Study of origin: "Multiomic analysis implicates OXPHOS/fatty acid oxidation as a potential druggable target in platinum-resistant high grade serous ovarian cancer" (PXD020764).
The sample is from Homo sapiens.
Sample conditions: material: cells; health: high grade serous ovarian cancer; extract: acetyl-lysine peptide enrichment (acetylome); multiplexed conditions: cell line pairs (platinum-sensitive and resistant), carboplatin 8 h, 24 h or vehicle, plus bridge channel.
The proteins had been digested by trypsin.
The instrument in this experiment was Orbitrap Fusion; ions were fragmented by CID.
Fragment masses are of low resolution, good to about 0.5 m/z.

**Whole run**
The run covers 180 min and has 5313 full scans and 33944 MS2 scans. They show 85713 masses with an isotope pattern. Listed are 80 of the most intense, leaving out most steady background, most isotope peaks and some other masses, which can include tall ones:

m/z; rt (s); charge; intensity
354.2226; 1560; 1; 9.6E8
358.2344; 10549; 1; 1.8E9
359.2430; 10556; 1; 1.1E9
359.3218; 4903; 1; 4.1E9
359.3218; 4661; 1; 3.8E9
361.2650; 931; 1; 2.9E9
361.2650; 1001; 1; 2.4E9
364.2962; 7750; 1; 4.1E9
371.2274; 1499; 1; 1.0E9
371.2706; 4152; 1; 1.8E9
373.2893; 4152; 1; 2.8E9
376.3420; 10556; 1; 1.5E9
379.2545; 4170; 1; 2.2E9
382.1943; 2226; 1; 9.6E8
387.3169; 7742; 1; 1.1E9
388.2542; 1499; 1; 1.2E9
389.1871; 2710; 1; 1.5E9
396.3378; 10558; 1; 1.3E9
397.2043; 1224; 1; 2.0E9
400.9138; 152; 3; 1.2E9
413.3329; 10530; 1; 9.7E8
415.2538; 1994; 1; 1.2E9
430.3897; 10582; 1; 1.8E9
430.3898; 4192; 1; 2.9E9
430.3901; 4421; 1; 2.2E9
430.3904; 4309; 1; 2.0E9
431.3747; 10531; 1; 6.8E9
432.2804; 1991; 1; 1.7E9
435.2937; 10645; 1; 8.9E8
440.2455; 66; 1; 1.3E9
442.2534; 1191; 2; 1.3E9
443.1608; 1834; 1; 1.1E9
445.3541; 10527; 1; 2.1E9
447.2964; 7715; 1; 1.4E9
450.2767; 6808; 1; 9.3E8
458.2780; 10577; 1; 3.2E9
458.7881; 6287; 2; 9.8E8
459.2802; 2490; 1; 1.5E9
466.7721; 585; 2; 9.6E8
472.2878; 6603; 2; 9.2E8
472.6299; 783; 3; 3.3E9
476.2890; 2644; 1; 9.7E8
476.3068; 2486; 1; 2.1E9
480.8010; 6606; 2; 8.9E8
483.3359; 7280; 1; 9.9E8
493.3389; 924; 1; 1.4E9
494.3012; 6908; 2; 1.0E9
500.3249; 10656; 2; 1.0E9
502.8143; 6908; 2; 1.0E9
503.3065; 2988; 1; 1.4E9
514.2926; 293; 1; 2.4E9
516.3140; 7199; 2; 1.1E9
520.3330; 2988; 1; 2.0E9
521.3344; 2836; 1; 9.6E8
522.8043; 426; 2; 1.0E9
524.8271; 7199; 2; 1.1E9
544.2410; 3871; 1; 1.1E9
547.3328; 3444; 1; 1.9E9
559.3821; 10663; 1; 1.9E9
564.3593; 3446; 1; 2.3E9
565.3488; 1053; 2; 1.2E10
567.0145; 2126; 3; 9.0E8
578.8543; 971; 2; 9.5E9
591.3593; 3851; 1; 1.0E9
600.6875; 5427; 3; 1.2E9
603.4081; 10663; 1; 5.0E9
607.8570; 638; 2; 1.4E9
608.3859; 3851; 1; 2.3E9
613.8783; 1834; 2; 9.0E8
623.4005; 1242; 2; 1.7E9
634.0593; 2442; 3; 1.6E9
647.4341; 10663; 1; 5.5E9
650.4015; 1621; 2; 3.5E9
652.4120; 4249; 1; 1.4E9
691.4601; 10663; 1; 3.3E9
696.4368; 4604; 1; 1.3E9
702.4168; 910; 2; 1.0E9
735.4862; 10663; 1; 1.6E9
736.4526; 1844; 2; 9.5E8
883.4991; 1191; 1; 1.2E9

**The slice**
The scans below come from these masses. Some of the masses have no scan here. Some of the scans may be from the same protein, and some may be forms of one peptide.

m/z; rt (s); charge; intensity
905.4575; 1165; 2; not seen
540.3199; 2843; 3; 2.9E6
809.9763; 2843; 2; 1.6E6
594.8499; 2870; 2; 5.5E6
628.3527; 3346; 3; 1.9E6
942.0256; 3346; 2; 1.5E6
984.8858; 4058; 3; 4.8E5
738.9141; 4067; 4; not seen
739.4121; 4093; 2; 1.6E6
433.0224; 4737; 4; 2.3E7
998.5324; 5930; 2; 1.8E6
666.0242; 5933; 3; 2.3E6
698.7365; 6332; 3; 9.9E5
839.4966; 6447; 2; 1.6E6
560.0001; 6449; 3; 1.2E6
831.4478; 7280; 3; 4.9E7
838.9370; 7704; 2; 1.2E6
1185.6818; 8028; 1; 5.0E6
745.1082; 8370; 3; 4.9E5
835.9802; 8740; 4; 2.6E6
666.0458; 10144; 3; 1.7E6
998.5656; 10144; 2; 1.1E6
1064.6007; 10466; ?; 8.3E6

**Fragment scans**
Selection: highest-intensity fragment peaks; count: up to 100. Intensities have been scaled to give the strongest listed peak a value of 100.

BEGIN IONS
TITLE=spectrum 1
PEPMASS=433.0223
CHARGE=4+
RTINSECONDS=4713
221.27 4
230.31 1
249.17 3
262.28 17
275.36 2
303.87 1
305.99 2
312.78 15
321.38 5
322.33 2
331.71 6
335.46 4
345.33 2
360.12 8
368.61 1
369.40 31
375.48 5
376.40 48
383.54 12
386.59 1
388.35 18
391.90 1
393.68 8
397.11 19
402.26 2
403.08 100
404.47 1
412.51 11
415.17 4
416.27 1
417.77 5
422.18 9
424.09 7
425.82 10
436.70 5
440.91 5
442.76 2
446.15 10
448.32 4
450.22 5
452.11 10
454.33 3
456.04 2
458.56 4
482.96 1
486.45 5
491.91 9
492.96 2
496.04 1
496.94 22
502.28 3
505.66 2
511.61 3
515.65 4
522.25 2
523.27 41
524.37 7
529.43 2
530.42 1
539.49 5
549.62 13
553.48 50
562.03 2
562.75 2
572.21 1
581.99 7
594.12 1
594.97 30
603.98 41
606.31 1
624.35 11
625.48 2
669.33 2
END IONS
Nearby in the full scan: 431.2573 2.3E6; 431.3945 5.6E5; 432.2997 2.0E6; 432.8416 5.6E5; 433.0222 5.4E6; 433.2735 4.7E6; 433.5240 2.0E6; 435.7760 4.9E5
Annotated peaks: -
Top hit: none found

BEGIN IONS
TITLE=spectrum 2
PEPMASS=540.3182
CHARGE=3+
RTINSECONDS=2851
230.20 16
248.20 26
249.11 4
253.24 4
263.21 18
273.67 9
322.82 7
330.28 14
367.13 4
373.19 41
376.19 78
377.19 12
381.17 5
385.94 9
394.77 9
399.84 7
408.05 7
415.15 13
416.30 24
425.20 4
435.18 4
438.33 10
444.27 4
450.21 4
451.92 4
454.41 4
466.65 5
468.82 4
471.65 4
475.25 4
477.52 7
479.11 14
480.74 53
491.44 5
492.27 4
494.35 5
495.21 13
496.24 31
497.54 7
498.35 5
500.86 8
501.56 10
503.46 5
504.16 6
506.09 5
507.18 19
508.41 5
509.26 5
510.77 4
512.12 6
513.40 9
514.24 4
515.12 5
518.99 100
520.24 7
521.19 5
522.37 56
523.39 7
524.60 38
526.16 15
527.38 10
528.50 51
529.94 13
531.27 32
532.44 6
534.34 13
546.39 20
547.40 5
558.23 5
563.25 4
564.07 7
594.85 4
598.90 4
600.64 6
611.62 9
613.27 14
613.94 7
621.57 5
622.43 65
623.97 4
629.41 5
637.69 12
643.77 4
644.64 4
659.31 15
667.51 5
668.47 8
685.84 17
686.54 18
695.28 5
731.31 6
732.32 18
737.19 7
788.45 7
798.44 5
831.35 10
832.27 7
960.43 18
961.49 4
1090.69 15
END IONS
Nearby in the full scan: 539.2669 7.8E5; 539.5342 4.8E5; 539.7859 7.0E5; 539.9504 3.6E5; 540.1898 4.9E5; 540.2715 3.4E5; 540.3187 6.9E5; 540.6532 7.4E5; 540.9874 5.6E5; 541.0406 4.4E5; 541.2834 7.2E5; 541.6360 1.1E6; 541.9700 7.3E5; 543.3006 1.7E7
Annotated peaks: y2 2+ 273.67 | y3 2+ 330.28 | y1 376.19 | y1 isotope 377.19 | y4 2+ 394.77 | b7 2+ 416.30 | y5 2+ 444.27 | b8 2+ 480.74 | b9-H2O 2+ 528.50 | precursor-H2O 3+ 534.34 | y2 546.39 | y2 isotope 547.40 | y8 2+ 594.85 | b10-H2O 2+ 613.27 | b10 2+ 622.43 | y3 659.31 | b6 732.32 | y4 788.45 | b7 831.35 | b8 960.43 | b8 isotope 961.49
Top hit: (tmt)-GSGTAEVELK(ac)K(tmt)
Conf.: firm

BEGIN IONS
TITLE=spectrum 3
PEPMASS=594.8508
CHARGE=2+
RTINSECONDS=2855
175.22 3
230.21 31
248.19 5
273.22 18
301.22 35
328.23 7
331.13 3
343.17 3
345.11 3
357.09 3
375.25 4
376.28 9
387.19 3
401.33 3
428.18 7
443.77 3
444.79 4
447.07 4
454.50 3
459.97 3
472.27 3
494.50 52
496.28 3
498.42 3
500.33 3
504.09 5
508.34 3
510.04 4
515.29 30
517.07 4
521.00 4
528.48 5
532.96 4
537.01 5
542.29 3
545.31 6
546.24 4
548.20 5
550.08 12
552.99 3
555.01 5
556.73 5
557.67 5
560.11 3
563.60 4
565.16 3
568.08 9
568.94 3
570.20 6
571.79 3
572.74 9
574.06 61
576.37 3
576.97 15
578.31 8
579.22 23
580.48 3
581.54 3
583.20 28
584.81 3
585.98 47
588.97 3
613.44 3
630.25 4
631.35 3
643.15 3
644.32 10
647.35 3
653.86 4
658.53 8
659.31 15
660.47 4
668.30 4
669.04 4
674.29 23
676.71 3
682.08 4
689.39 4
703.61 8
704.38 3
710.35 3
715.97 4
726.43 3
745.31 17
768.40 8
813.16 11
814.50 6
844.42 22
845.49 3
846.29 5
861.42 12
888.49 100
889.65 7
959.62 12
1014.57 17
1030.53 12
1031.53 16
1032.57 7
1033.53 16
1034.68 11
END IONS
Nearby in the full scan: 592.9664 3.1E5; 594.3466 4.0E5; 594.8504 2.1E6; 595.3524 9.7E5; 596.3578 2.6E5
Annotated peaks: y1 175.22 | a1 273.22 | b1 301.22 | y2 345.11 | y4 515.29 | b3 545.31 | precursor-H2O 2+ 585.98 | y5 644.32 | b4 674.29 | b5 745.31 | b6 844.42 | b6 isotope 845.49 | y7 888.49 | y7 isotope 889.65 | b7 1014.57
Top hit: (tmt)-APFEAVK(ac)R
Conf.: firm

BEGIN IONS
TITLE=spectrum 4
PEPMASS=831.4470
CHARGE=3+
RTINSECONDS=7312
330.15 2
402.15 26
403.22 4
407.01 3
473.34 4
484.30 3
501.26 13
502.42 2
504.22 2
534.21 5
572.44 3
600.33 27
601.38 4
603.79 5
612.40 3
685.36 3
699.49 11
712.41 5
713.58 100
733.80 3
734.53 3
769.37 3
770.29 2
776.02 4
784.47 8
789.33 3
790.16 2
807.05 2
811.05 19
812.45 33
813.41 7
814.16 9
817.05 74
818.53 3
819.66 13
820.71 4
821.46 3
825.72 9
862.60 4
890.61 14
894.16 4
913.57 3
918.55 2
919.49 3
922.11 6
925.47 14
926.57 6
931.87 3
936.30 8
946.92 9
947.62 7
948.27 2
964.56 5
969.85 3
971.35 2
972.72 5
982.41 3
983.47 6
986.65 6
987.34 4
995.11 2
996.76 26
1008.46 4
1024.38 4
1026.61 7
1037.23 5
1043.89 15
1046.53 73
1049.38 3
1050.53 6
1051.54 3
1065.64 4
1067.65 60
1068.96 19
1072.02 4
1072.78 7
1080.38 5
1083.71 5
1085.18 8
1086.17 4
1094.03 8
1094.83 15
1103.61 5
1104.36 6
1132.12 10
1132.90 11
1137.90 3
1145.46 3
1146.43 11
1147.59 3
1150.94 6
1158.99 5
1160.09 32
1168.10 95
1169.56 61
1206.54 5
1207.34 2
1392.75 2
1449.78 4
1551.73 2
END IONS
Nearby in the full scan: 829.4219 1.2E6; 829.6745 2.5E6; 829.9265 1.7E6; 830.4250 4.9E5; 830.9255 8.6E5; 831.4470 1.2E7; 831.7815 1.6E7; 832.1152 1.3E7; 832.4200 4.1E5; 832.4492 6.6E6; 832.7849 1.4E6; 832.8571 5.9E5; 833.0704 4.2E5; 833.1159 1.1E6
Annotated peaks: b2 402.15 | b2 isotope 403.22 | a3 473.34 | b3 501.26 | b3 isotope 502.42 | y4-NH3 504.22 | y10 2+ 534.21 | b4 600.33 | b4 isotope 601.38 | y11 2+ 612.40 | b11 2+ 713.58 | y13 2+ 733.80 | y6 769.37 | b6 812.45 | b6 isotope 813.41 | b15 2+ 862.60 | y16 2+ 890.61 | b7 925.47 | b7 isotope 926.57 | b16 2+ 936.30 | y17 2+ 946.92 | b17 2+ 986.65 | y18 2+ 996.76 | b8 1026.61 | b18 2+ 1043.89 | y19 2+ 1046.53 | b9-H2O 1065.64 | y10 1067.65 | b9 1083.71 | b19 2+ 1094.03 | y20 2+ 1103.61 | b20 2+ 1160.09
Top hit: (tmt)-GDVVIVLTGWRPGSGFTNTMR
Conf.: firm

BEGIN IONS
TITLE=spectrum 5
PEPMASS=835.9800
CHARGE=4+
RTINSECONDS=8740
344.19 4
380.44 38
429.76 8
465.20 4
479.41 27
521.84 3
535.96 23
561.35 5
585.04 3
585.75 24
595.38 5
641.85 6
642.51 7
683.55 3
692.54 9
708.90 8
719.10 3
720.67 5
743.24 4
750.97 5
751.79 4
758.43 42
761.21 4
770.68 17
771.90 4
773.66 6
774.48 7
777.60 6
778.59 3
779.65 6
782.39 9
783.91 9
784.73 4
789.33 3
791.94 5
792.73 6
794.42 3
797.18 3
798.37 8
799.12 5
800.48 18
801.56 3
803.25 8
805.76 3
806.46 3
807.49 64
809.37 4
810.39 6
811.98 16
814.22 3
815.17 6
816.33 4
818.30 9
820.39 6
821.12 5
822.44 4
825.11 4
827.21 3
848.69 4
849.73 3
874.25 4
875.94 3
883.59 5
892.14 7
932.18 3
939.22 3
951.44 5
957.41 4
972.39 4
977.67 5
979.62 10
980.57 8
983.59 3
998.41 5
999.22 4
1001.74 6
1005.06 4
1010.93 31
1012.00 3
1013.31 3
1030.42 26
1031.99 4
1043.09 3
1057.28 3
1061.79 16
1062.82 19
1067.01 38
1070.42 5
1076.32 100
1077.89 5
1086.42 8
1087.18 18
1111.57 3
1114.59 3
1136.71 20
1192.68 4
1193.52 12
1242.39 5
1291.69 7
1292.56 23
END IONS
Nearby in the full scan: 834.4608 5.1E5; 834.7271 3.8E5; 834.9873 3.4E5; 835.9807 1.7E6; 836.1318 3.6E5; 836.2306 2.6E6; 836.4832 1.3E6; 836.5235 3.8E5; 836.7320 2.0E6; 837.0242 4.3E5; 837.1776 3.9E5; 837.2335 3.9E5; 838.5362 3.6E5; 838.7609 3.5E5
Annotated peaks: b3 2+ 380.44 | b4 2+ 429.76 | b5 2+ 479.41 | b6 2+ 535.96 | b7 2+ 585.75 | b9 2+ 692.54 | y18 2+ 979.62 | b24 3+ 1010.93 | y19 2+ 1030.42 | b26 3+ 1076.32 | y20 2+ 1086.42
Top hit: (tmt)-K(tmt)GDVVIVLTGWRPGSGFTNTMRVVPVP
Conf.: firm

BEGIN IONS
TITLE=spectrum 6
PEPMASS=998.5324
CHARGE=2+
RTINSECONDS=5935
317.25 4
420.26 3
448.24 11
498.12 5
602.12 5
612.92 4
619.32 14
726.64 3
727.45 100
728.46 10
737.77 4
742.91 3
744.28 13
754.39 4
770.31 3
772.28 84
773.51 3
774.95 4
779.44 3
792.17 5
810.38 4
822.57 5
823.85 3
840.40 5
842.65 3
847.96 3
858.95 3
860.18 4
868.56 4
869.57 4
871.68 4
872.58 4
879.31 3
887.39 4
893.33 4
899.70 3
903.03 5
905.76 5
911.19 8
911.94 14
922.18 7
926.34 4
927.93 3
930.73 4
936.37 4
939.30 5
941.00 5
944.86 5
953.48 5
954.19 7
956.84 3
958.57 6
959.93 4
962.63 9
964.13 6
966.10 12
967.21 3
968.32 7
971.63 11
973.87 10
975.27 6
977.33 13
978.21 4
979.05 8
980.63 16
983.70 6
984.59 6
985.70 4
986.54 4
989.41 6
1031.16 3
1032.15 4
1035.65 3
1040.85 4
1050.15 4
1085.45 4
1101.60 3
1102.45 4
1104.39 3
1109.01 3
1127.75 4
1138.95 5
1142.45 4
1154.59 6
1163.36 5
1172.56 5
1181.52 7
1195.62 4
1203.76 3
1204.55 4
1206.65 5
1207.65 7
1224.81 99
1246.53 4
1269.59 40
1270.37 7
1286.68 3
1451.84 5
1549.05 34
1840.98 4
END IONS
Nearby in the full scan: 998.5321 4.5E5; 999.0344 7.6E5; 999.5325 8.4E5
Annotated peaks: b1 317.25 | a2 420.26 | b2 448.24 | y7 727.45 | y7 isotope 728.46 | a5 744.28 | b5-H2O 754.39 | b5 772.28 | b16 2+ 911.94 | b9 1154.59 | y12-H2O 1206.65 | y12-NH3 1207.65 | y12 1224.81 | b10 1269.59 | y15 1549.05
Top hit: (tmt)-SMPGK(ac)PPGMDPIASALR
Conf.: firm

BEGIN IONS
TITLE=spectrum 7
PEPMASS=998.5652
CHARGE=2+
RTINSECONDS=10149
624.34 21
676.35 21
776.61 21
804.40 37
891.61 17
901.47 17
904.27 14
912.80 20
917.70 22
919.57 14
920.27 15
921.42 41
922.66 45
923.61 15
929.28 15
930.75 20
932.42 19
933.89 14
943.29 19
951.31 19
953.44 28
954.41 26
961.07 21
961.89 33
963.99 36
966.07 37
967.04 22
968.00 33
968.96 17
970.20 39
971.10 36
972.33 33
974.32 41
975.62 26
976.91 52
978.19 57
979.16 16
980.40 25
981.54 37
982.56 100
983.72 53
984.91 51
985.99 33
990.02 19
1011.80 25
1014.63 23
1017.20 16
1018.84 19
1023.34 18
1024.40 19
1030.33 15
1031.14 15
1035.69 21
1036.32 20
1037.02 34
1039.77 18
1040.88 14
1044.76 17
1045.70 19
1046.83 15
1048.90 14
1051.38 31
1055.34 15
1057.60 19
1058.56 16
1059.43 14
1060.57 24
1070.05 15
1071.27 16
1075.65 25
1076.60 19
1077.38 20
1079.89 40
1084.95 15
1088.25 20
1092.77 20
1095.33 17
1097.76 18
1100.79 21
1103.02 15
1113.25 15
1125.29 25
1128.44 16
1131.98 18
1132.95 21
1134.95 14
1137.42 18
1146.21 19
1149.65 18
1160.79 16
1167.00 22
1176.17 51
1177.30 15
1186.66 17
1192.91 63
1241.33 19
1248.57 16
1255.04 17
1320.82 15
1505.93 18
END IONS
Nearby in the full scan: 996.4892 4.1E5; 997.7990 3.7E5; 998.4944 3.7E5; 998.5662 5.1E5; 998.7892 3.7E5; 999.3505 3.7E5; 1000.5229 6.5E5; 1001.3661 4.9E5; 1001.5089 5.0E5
Annotated peaks: b4 676.35 | b5 804.40 | b6 901.47 | y8 982.56 | y8 isotope 983.72 | b7 1014.63 | y10 1192.91 | y11 1320.82 | y13 1505.93
Top hit: (tmt)-NFGQQPIFVFLLSTR
Conf.: good

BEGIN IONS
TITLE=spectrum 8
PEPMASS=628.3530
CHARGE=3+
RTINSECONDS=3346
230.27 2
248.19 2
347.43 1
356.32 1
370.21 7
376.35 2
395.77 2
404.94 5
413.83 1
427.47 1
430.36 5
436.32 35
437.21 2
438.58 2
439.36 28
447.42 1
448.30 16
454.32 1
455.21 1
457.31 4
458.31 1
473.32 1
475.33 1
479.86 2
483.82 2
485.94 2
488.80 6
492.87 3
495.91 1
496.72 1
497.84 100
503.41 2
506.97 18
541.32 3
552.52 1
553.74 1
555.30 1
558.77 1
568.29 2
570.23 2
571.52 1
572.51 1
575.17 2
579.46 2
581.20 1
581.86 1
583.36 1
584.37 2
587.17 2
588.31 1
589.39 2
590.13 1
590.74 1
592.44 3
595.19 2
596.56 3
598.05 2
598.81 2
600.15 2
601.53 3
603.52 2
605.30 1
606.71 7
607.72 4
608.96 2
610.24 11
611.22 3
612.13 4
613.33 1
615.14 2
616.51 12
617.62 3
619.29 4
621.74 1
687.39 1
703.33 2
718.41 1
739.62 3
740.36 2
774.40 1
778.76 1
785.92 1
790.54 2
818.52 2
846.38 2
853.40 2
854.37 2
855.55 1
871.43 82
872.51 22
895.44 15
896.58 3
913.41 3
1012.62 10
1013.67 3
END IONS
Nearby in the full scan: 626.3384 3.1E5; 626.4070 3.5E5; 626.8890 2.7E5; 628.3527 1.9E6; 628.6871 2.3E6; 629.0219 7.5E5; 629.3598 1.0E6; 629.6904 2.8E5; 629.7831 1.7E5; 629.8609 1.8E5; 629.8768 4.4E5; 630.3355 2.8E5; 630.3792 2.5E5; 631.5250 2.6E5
Annotated peaks: y7 2+ 436.32 | b7-H2O 2+ or y12 3+ 448.30 | b7 2+ 457.31 | b8-H2O 2+ 497.84 | b8 2+ 506.97 | b3 541.32 | a4 610.24 | b5 739.62 | b13 2+ 790.54 | y7 871.43 | y7 isotope 872.51 | b7-H2O 895.44 | b7-H2O isotope 896.58 | b7 913.41 | b8 1012.62 | b8 isotope 1013.67
Top hit: (tmt)-LPTPTSSVPAQK(ac)TER
Conf.: firm

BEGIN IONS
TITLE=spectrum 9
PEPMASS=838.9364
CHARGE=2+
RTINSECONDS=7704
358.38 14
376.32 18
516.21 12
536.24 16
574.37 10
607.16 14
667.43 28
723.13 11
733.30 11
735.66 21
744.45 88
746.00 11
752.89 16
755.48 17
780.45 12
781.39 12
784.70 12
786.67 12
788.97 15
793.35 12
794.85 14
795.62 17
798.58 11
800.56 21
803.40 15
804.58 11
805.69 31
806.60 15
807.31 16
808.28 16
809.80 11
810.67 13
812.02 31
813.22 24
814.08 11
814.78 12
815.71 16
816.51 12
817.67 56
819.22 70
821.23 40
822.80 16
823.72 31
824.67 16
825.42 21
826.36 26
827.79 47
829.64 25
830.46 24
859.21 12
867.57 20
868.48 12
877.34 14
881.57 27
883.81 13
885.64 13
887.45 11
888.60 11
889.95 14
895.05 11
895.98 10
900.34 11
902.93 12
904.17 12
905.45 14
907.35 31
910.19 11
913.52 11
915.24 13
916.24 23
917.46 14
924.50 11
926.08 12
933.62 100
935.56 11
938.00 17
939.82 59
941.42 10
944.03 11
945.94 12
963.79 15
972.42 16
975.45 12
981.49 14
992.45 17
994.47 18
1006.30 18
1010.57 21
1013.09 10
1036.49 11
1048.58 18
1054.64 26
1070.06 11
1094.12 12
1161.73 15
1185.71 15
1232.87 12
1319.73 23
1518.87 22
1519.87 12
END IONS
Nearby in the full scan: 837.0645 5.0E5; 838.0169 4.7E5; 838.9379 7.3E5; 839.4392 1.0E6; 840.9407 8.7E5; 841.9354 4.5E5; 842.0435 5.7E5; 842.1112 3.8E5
Annotated peaks: b1 358.38 | b5 744.45 | y7 933.62 | y8 1048.58 | b7 1054.64 | y9 1161.73 | b8 1185.71 | y11 1319.73
Top hit: (tmt)-QSALDYFMFAVR
Conf.: firm

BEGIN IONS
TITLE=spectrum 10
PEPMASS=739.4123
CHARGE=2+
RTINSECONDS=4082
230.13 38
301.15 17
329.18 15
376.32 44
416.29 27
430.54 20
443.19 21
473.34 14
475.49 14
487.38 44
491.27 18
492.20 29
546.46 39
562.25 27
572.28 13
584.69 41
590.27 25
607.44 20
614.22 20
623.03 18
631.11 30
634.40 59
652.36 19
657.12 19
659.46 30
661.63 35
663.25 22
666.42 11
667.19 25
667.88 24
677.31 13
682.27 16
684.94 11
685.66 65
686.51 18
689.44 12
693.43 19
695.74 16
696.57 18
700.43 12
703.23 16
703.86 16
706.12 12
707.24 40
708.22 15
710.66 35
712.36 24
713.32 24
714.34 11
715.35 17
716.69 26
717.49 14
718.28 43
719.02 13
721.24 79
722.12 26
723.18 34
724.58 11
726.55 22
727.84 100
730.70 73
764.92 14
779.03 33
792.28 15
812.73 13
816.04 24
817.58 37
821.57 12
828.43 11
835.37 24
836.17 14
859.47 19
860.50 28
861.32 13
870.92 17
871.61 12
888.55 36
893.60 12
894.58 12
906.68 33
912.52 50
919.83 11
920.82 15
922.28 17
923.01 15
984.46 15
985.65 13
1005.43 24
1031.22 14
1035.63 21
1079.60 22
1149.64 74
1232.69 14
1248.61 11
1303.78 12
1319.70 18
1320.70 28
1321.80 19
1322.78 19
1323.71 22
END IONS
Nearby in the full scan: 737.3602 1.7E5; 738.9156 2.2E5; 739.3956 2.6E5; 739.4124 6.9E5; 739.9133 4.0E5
Annotated peaks: b1 329.18 | y3 416.29 | y4 473.34 | y5 or b3-H2O 572.28 | b4 661.63 | precursor-H2O 2+ 730.70 | y7 817.58 | y8-NH3 871.61 | y8 888.55 | b6 906.68 | y9 1035.63 | y10 1149.64 | b9 1232.69 | b10 1303.78
Top hit: (tmt)-VNFAMNVGK(ac)AR
Conf.: firm

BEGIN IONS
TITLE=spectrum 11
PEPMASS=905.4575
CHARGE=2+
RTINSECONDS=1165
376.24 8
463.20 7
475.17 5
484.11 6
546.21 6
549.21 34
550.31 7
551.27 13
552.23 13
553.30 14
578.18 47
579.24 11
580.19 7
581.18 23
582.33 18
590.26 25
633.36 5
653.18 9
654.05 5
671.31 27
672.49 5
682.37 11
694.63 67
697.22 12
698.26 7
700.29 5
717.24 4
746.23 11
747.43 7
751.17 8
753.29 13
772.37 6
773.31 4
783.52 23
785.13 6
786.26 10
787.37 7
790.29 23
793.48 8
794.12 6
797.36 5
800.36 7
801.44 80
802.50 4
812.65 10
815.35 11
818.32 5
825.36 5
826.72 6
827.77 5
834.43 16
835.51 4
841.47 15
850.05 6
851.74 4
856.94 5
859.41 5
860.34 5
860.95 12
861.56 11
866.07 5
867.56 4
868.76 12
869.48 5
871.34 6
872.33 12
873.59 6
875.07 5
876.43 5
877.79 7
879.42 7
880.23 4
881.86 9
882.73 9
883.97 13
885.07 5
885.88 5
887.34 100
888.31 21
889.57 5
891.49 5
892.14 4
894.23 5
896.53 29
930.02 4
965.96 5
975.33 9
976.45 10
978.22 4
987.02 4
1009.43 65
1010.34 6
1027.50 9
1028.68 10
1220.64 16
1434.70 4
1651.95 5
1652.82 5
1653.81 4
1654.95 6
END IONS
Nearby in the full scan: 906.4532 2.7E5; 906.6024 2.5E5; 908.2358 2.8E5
Annotated peaks: y1 376.24 | b3 475.17 | y2 546.21 | b4 590.26 | y3 633.36 | y5-H2O 783.52 | y5 801.44 | y5 isotope 802.50 | b7-H2O 876.43 | b7 894.23 | precursor-H2O 2+ 896.53 | b8 1009.43 | b8 isotope 1010.34 | y9 1220.64 | b12 1434.70
Top hit: (tmt)-SASDSGC(cam)DPASK(ac)K(tmt)
Conf.: firm

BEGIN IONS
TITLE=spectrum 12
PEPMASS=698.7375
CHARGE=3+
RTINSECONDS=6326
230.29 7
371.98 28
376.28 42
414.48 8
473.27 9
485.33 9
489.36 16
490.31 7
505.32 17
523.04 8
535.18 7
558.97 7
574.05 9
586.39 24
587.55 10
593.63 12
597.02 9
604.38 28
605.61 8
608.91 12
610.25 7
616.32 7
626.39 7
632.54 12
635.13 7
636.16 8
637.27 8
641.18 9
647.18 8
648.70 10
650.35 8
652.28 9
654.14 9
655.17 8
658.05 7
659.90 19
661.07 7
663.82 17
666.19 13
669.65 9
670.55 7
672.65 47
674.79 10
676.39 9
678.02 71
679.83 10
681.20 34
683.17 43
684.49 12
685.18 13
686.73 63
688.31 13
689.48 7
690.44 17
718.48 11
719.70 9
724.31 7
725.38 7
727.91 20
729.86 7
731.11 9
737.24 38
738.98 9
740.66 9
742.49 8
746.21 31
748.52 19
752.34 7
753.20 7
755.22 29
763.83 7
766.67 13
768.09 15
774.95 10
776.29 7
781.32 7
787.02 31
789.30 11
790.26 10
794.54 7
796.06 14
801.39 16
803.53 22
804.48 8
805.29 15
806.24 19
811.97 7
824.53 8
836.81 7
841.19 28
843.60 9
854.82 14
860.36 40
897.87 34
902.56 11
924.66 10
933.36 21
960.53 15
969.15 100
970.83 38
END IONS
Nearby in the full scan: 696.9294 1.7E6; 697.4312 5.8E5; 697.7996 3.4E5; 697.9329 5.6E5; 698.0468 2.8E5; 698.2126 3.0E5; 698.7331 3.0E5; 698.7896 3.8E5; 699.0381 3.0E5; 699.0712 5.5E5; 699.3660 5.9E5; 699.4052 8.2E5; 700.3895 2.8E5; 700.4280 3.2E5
Annotated peaks: y1 376.28 | b3 485.33 | y2 489.36 | y3 586.39 | y3 isotope 587.55 | y8 2+ 597.02 | y10 2+ 674.79 | y4 742.49 | b5 or b12-H2O 2+ 746.21 | b12 2+ 755.22 | b6 or b13 2+ 803.53 | y13 2+ 841.19 | b14 2+ 860.36 | y14 2+ 897.87 | b7 902.56
Top hit: (tmt)-ALAFNGVMFGDRPLK(tmt)
Conf.: firm

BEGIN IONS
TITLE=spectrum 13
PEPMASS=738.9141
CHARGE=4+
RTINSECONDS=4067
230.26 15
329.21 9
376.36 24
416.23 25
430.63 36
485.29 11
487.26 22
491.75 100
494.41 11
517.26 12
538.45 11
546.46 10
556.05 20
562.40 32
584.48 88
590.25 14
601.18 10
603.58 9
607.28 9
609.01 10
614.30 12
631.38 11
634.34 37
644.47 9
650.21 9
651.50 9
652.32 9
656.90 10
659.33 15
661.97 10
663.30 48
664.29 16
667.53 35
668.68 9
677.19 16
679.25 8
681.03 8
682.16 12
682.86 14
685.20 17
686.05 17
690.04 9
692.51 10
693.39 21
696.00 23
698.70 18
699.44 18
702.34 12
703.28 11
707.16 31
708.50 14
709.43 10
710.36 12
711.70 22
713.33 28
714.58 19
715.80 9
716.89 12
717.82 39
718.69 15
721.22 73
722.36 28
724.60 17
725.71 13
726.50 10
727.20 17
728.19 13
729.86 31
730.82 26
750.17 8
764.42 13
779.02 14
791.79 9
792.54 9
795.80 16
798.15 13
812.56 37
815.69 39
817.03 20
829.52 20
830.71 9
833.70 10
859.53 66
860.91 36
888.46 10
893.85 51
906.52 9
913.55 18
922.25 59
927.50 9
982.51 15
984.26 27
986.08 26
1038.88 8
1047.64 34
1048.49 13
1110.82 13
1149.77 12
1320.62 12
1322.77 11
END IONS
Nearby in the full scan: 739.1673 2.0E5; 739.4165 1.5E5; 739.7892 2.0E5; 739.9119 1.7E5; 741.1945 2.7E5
Annotated peaks: b1 329.21 | y1 376.36 | b2 416.23 | y6 2+ 430.63 | b7 2+ 491.75 | b3 517.26 | b8 2+ 556.05 | y3 562.40 | b9 2+ 584.48 | b4 614.30 | y4 663.30 | y4 isotope 664.29 | b5 713.33 | b6 812.56 | b14 2+ 833.70 | y6 859.53 | y15 2+ 893.85 | y16 2+ 922.25 | b7 982.51 | y17 2+ 986.08 | b18 2+ 1047.64 | b8 1110.82 | b9-H2O 1149.77
Top hit: (tmt)-VSTPVVK(ac)QGPVSQSATQQPVTADK(tmt)
Conf.: firm

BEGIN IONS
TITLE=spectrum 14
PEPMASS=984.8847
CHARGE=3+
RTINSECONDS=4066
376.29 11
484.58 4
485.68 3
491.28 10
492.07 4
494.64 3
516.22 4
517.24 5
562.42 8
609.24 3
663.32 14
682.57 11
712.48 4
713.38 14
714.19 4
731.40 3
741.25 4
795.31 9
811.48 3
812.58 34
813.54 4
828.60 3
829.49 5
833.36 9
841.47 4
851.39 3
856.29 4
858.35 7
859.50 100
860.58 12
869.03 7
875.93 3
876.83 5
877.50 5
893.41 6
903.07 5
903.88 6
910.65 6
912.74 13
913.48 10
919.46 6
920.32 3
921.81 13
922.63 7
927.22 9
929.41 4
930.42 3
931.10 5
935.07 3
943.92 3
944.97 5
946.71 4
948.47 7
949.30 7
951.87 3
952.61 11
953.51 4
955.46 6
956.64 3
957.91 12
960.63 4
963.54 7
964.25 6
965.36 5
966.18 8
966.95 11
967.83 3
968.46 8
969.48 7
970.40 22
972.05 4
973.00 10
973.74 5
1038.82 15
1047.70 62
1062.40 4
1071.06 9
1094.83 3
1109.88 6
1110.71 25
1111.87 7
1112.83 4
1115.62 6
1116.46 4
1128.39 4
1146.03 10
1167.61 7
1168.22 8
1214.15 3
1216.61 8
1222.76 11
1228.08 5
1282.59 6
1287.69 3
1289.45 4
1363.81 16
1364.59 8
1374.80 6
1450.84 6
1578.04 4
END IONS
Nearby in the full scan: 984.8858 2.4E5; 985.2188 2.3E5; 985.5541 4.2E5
Same neutral mass as scan 13, at another charge and at about the same time. Shared peaks include scan 13's b8, b14 2+, b18 2+, y1, y3, y4, y6 and y16 2+.
Annotated peaks: y1 376.29 | y2 491.28 | b3 517.24 | y3 562.42 | y4 663.32 | b11 2+ 682.57 | b5 713.38 | b5 isotope 714.19 | y13 2+ 795.31 | b6 812.58 | b6 isotope 813.54 | b14 2+ 833.36 | y6-H2O 841.47 | y6 859.50 | y6 isotope 860.58 | b15 2+ 869.03 | y16-NH3 2+ or y16-H2O 2+ 913.48 | b16 2+ 919.46 | y16 2+ 921.81 | b18-H2O 2+ 1038.82 | b18 2+ 1047.70 | y18 2+ 1071.06 | b8 1110.71 | b8 isotope 1111.87 | y8 1115.62 | y8 isotope 1116.46 | b20 2+ 1146.03 | b9 1167.61 | y9 1216.61 | b22-H2O 2+ 1222.76 | y10 1287.69 | b11 1363.81 | y11 1374.80 | b12 1450.84
Top hit: (tmt)-VSTPVVK(ac)QGPVSQSATQQPVTADK(tmt)
Conf.: firm

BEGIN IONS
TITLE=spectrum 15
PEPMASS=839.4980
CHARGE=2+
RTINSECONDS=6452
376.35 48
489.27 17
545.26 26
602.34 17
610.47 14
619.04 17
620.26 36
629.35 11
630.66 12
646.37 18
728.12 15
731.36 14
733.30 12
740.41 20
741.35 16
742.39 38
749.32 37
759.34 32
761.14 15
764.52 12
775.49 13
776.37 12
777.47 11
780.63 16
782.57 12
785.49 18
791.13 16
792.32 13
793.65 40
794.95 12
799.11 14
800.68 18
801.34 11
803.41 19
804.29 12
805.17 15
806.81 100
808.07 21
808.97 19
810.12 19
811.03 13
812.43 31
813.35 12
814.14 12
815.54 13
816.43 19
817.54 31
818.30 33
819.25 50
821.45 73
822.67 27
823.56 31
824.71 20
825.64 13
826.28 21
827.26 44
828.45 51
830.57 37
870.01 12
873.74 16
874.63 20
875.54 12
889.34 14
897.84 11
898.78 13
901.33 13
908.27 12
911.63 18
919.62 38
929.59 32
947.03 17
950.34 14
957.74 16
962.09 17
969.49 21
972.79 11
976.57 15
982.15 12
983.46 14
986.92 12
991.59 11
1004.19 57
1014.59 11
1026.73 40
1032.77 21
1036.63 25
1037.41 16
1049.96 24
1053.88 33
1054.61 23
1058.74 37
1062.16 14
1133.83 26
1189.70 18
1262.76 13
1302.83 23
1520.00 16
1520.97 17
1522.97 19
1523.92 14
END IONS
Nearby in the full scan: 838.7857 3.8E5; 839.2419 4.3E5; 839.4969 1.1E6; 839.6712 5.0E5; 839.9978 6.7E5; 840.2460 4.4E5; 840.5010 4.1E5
Annotated peaks: y1 376.35 | y2 489.27 | b3 545.26 | y3-H2O 602.34 | y3 620.26 | b4 646.37 | y4 749.32 | b5 759.34 | precursor-H2O 2+ 830.57 | b6-H2O 911.63 | y5 919.62 | b6 929.59 | y6 1032.77 | b7 1058.74 | y7 1133.83 | b8 1189.70 | y8 1262.76 | b9 1302.83
Top hit: (tmt)-SVETLK(ac)EMIK(tmt)
Conf.: firm

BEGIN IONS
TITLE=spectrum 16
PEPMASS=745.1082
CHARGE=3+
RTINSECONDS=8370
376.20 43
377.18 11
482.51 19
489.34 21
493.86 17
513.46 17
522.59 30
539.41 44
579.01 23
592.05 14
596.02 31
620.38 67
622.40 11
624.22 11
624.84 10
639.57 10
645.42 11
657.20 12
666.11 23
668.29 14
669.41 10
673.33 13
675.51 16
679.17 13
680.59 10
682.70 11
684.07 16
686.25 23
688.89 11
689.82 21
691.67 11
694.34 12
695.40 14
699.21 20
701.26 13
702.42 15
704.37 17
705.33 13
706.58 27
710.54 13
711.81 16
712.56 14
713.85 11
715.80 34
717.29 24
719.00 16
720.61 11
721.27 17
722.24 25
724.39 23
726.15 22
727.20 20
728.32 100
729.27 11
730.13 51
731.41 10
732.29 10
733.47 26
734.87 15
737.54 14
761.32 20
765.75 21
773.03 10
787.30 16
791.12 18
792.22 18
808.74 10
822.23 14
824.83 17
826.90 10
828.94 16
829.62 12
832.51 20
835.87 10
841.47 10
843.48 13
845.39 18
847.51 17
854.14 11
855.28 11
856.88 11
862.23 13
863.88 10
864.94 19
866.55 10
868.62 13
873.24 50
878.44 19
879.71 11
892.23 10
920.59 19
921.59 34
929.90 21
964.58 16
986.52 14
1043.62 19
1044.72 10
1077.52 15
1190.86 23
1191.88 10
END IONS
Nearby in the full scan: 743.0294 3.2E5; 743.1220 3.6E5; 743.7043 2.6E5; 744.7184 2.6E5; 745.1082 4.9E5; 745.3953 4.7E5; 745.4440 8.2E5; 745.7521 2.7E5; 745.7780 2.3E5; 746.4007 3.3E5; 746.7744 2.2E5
Annotated peaks: y1 376.20 | y2 489.34 | y8 2+ 522.59 | b7 2+ 539.41 | y9 2+ 579.01 | b8 2+ 596.02 | y4 704.37 | y11 2+ 720.61 | y5 761.32 | b14 2+ 873.24 | b6 964.58 | y7 986.52 | y8 1043.62 | y8 isotope 1044.72 | b7 1077.52
Top hit: (tmt)-FNFVGK(ac)ILGPQGNTIK(tmt)
Conf.: firm

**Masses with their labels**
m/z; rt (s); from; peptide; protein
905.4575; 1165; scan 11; (tmt)-SASDSGC(cam)DPASK(ac)K(tmt); KDM3B
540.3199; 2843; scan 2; (tmt)-GSGTAEVELK(ac)K(tmt); PKM
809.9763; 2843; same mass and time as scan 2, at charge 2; (tmt)-GSGTAEVELK(ac)K(tmt); PKM
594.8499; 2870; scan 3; (tmt)-APFEAVK(ac)R; KDM3B
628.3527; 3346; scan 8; (tmt)-LPTPTSSVPAQK(ac)TER; WAC
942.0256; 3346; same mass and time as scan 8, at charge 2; (tmt)-LPTPTSSVPAQK(ac)TER; WAC
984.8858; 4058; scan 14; (tmt)-VSTPVVK(ac)QGPVSQSATQQPVTADK(tmt); WAC
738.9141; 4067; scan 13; (tmt)-VSTPVVK(ac)QGPVSQSATQQPVTADK(tmt); WAC
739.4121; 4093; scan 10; (tmt)-VNFAMNVGK(ac)AR; PKM
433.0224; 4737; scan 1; unassigned; -
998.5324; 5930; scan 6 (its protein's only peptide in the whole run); (tmt)-SMPGK(ac)PPGMDPIASALR; TLE3 (or a close relative) (rests on one peptide)
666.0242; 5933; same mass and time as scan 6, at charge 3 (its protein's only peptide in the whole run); (tmt)-SMPGK(ac)PPGMDPIASALR; TLE3 (or a close relative) (rests on one peptide)
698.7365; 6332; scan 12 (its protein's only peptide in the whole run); (tmt)-ALAFNGVMFGDRPLK(tmt); SREK1 (rests on one peptide)
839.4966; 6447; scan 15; (tmt)-SVETLK(ac)EMIK(tmt); PKM
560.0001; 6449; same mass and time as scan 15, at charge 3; (tmt)-SVETLK(ac)EMIK(tmt); PKM
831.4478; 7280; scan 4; (tmt)-GDVVIVLTGWRPGSGFTNTMR; PKM
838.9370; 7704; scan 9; (tmt)-QSALDYFMFAVR; OGFR
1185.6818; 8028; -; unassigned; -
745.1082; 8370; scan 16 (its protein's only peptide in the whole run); (tmt)-FNFVGK(ac)ILGPQGNTIK(tmt); KHDRBS1 (rests on one peptide)
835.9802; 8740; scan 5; (tmt)-K(tmt)GDVVIVLTGWRPGSGFTNTMRVVPVP; PKM
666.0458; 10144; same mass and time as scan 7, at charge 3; (tmt)-NFGQQPIFVFLLSTR; CHD1L
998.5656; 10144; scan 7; (tmt)-NFGQQPIFVFLLSTR; CHD1L
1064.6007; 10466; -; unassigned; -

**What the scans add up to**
- Scans 2, 4, 5, 10 and 15: 5 peptides of Pyruvate kinase PKM (PKM, P14618). These scans cover residues 57-66, 126-136, 490-500 and 505-531 of its 531 residues.
- Scans 3 and 11: 2 peptides of Lysine-specific demethylase 3B (KDM3B, Q7LBC6). These scans cover residues 289-301 and 789-796 of its 1761 residues.
- Scans 8, 13 and 14: 2 peptides of WW domain-containing adapter protein with coiled-coil (WAC, Q9BTA9). These scans cover residues 291-305 and 480-503 of its 647 residues.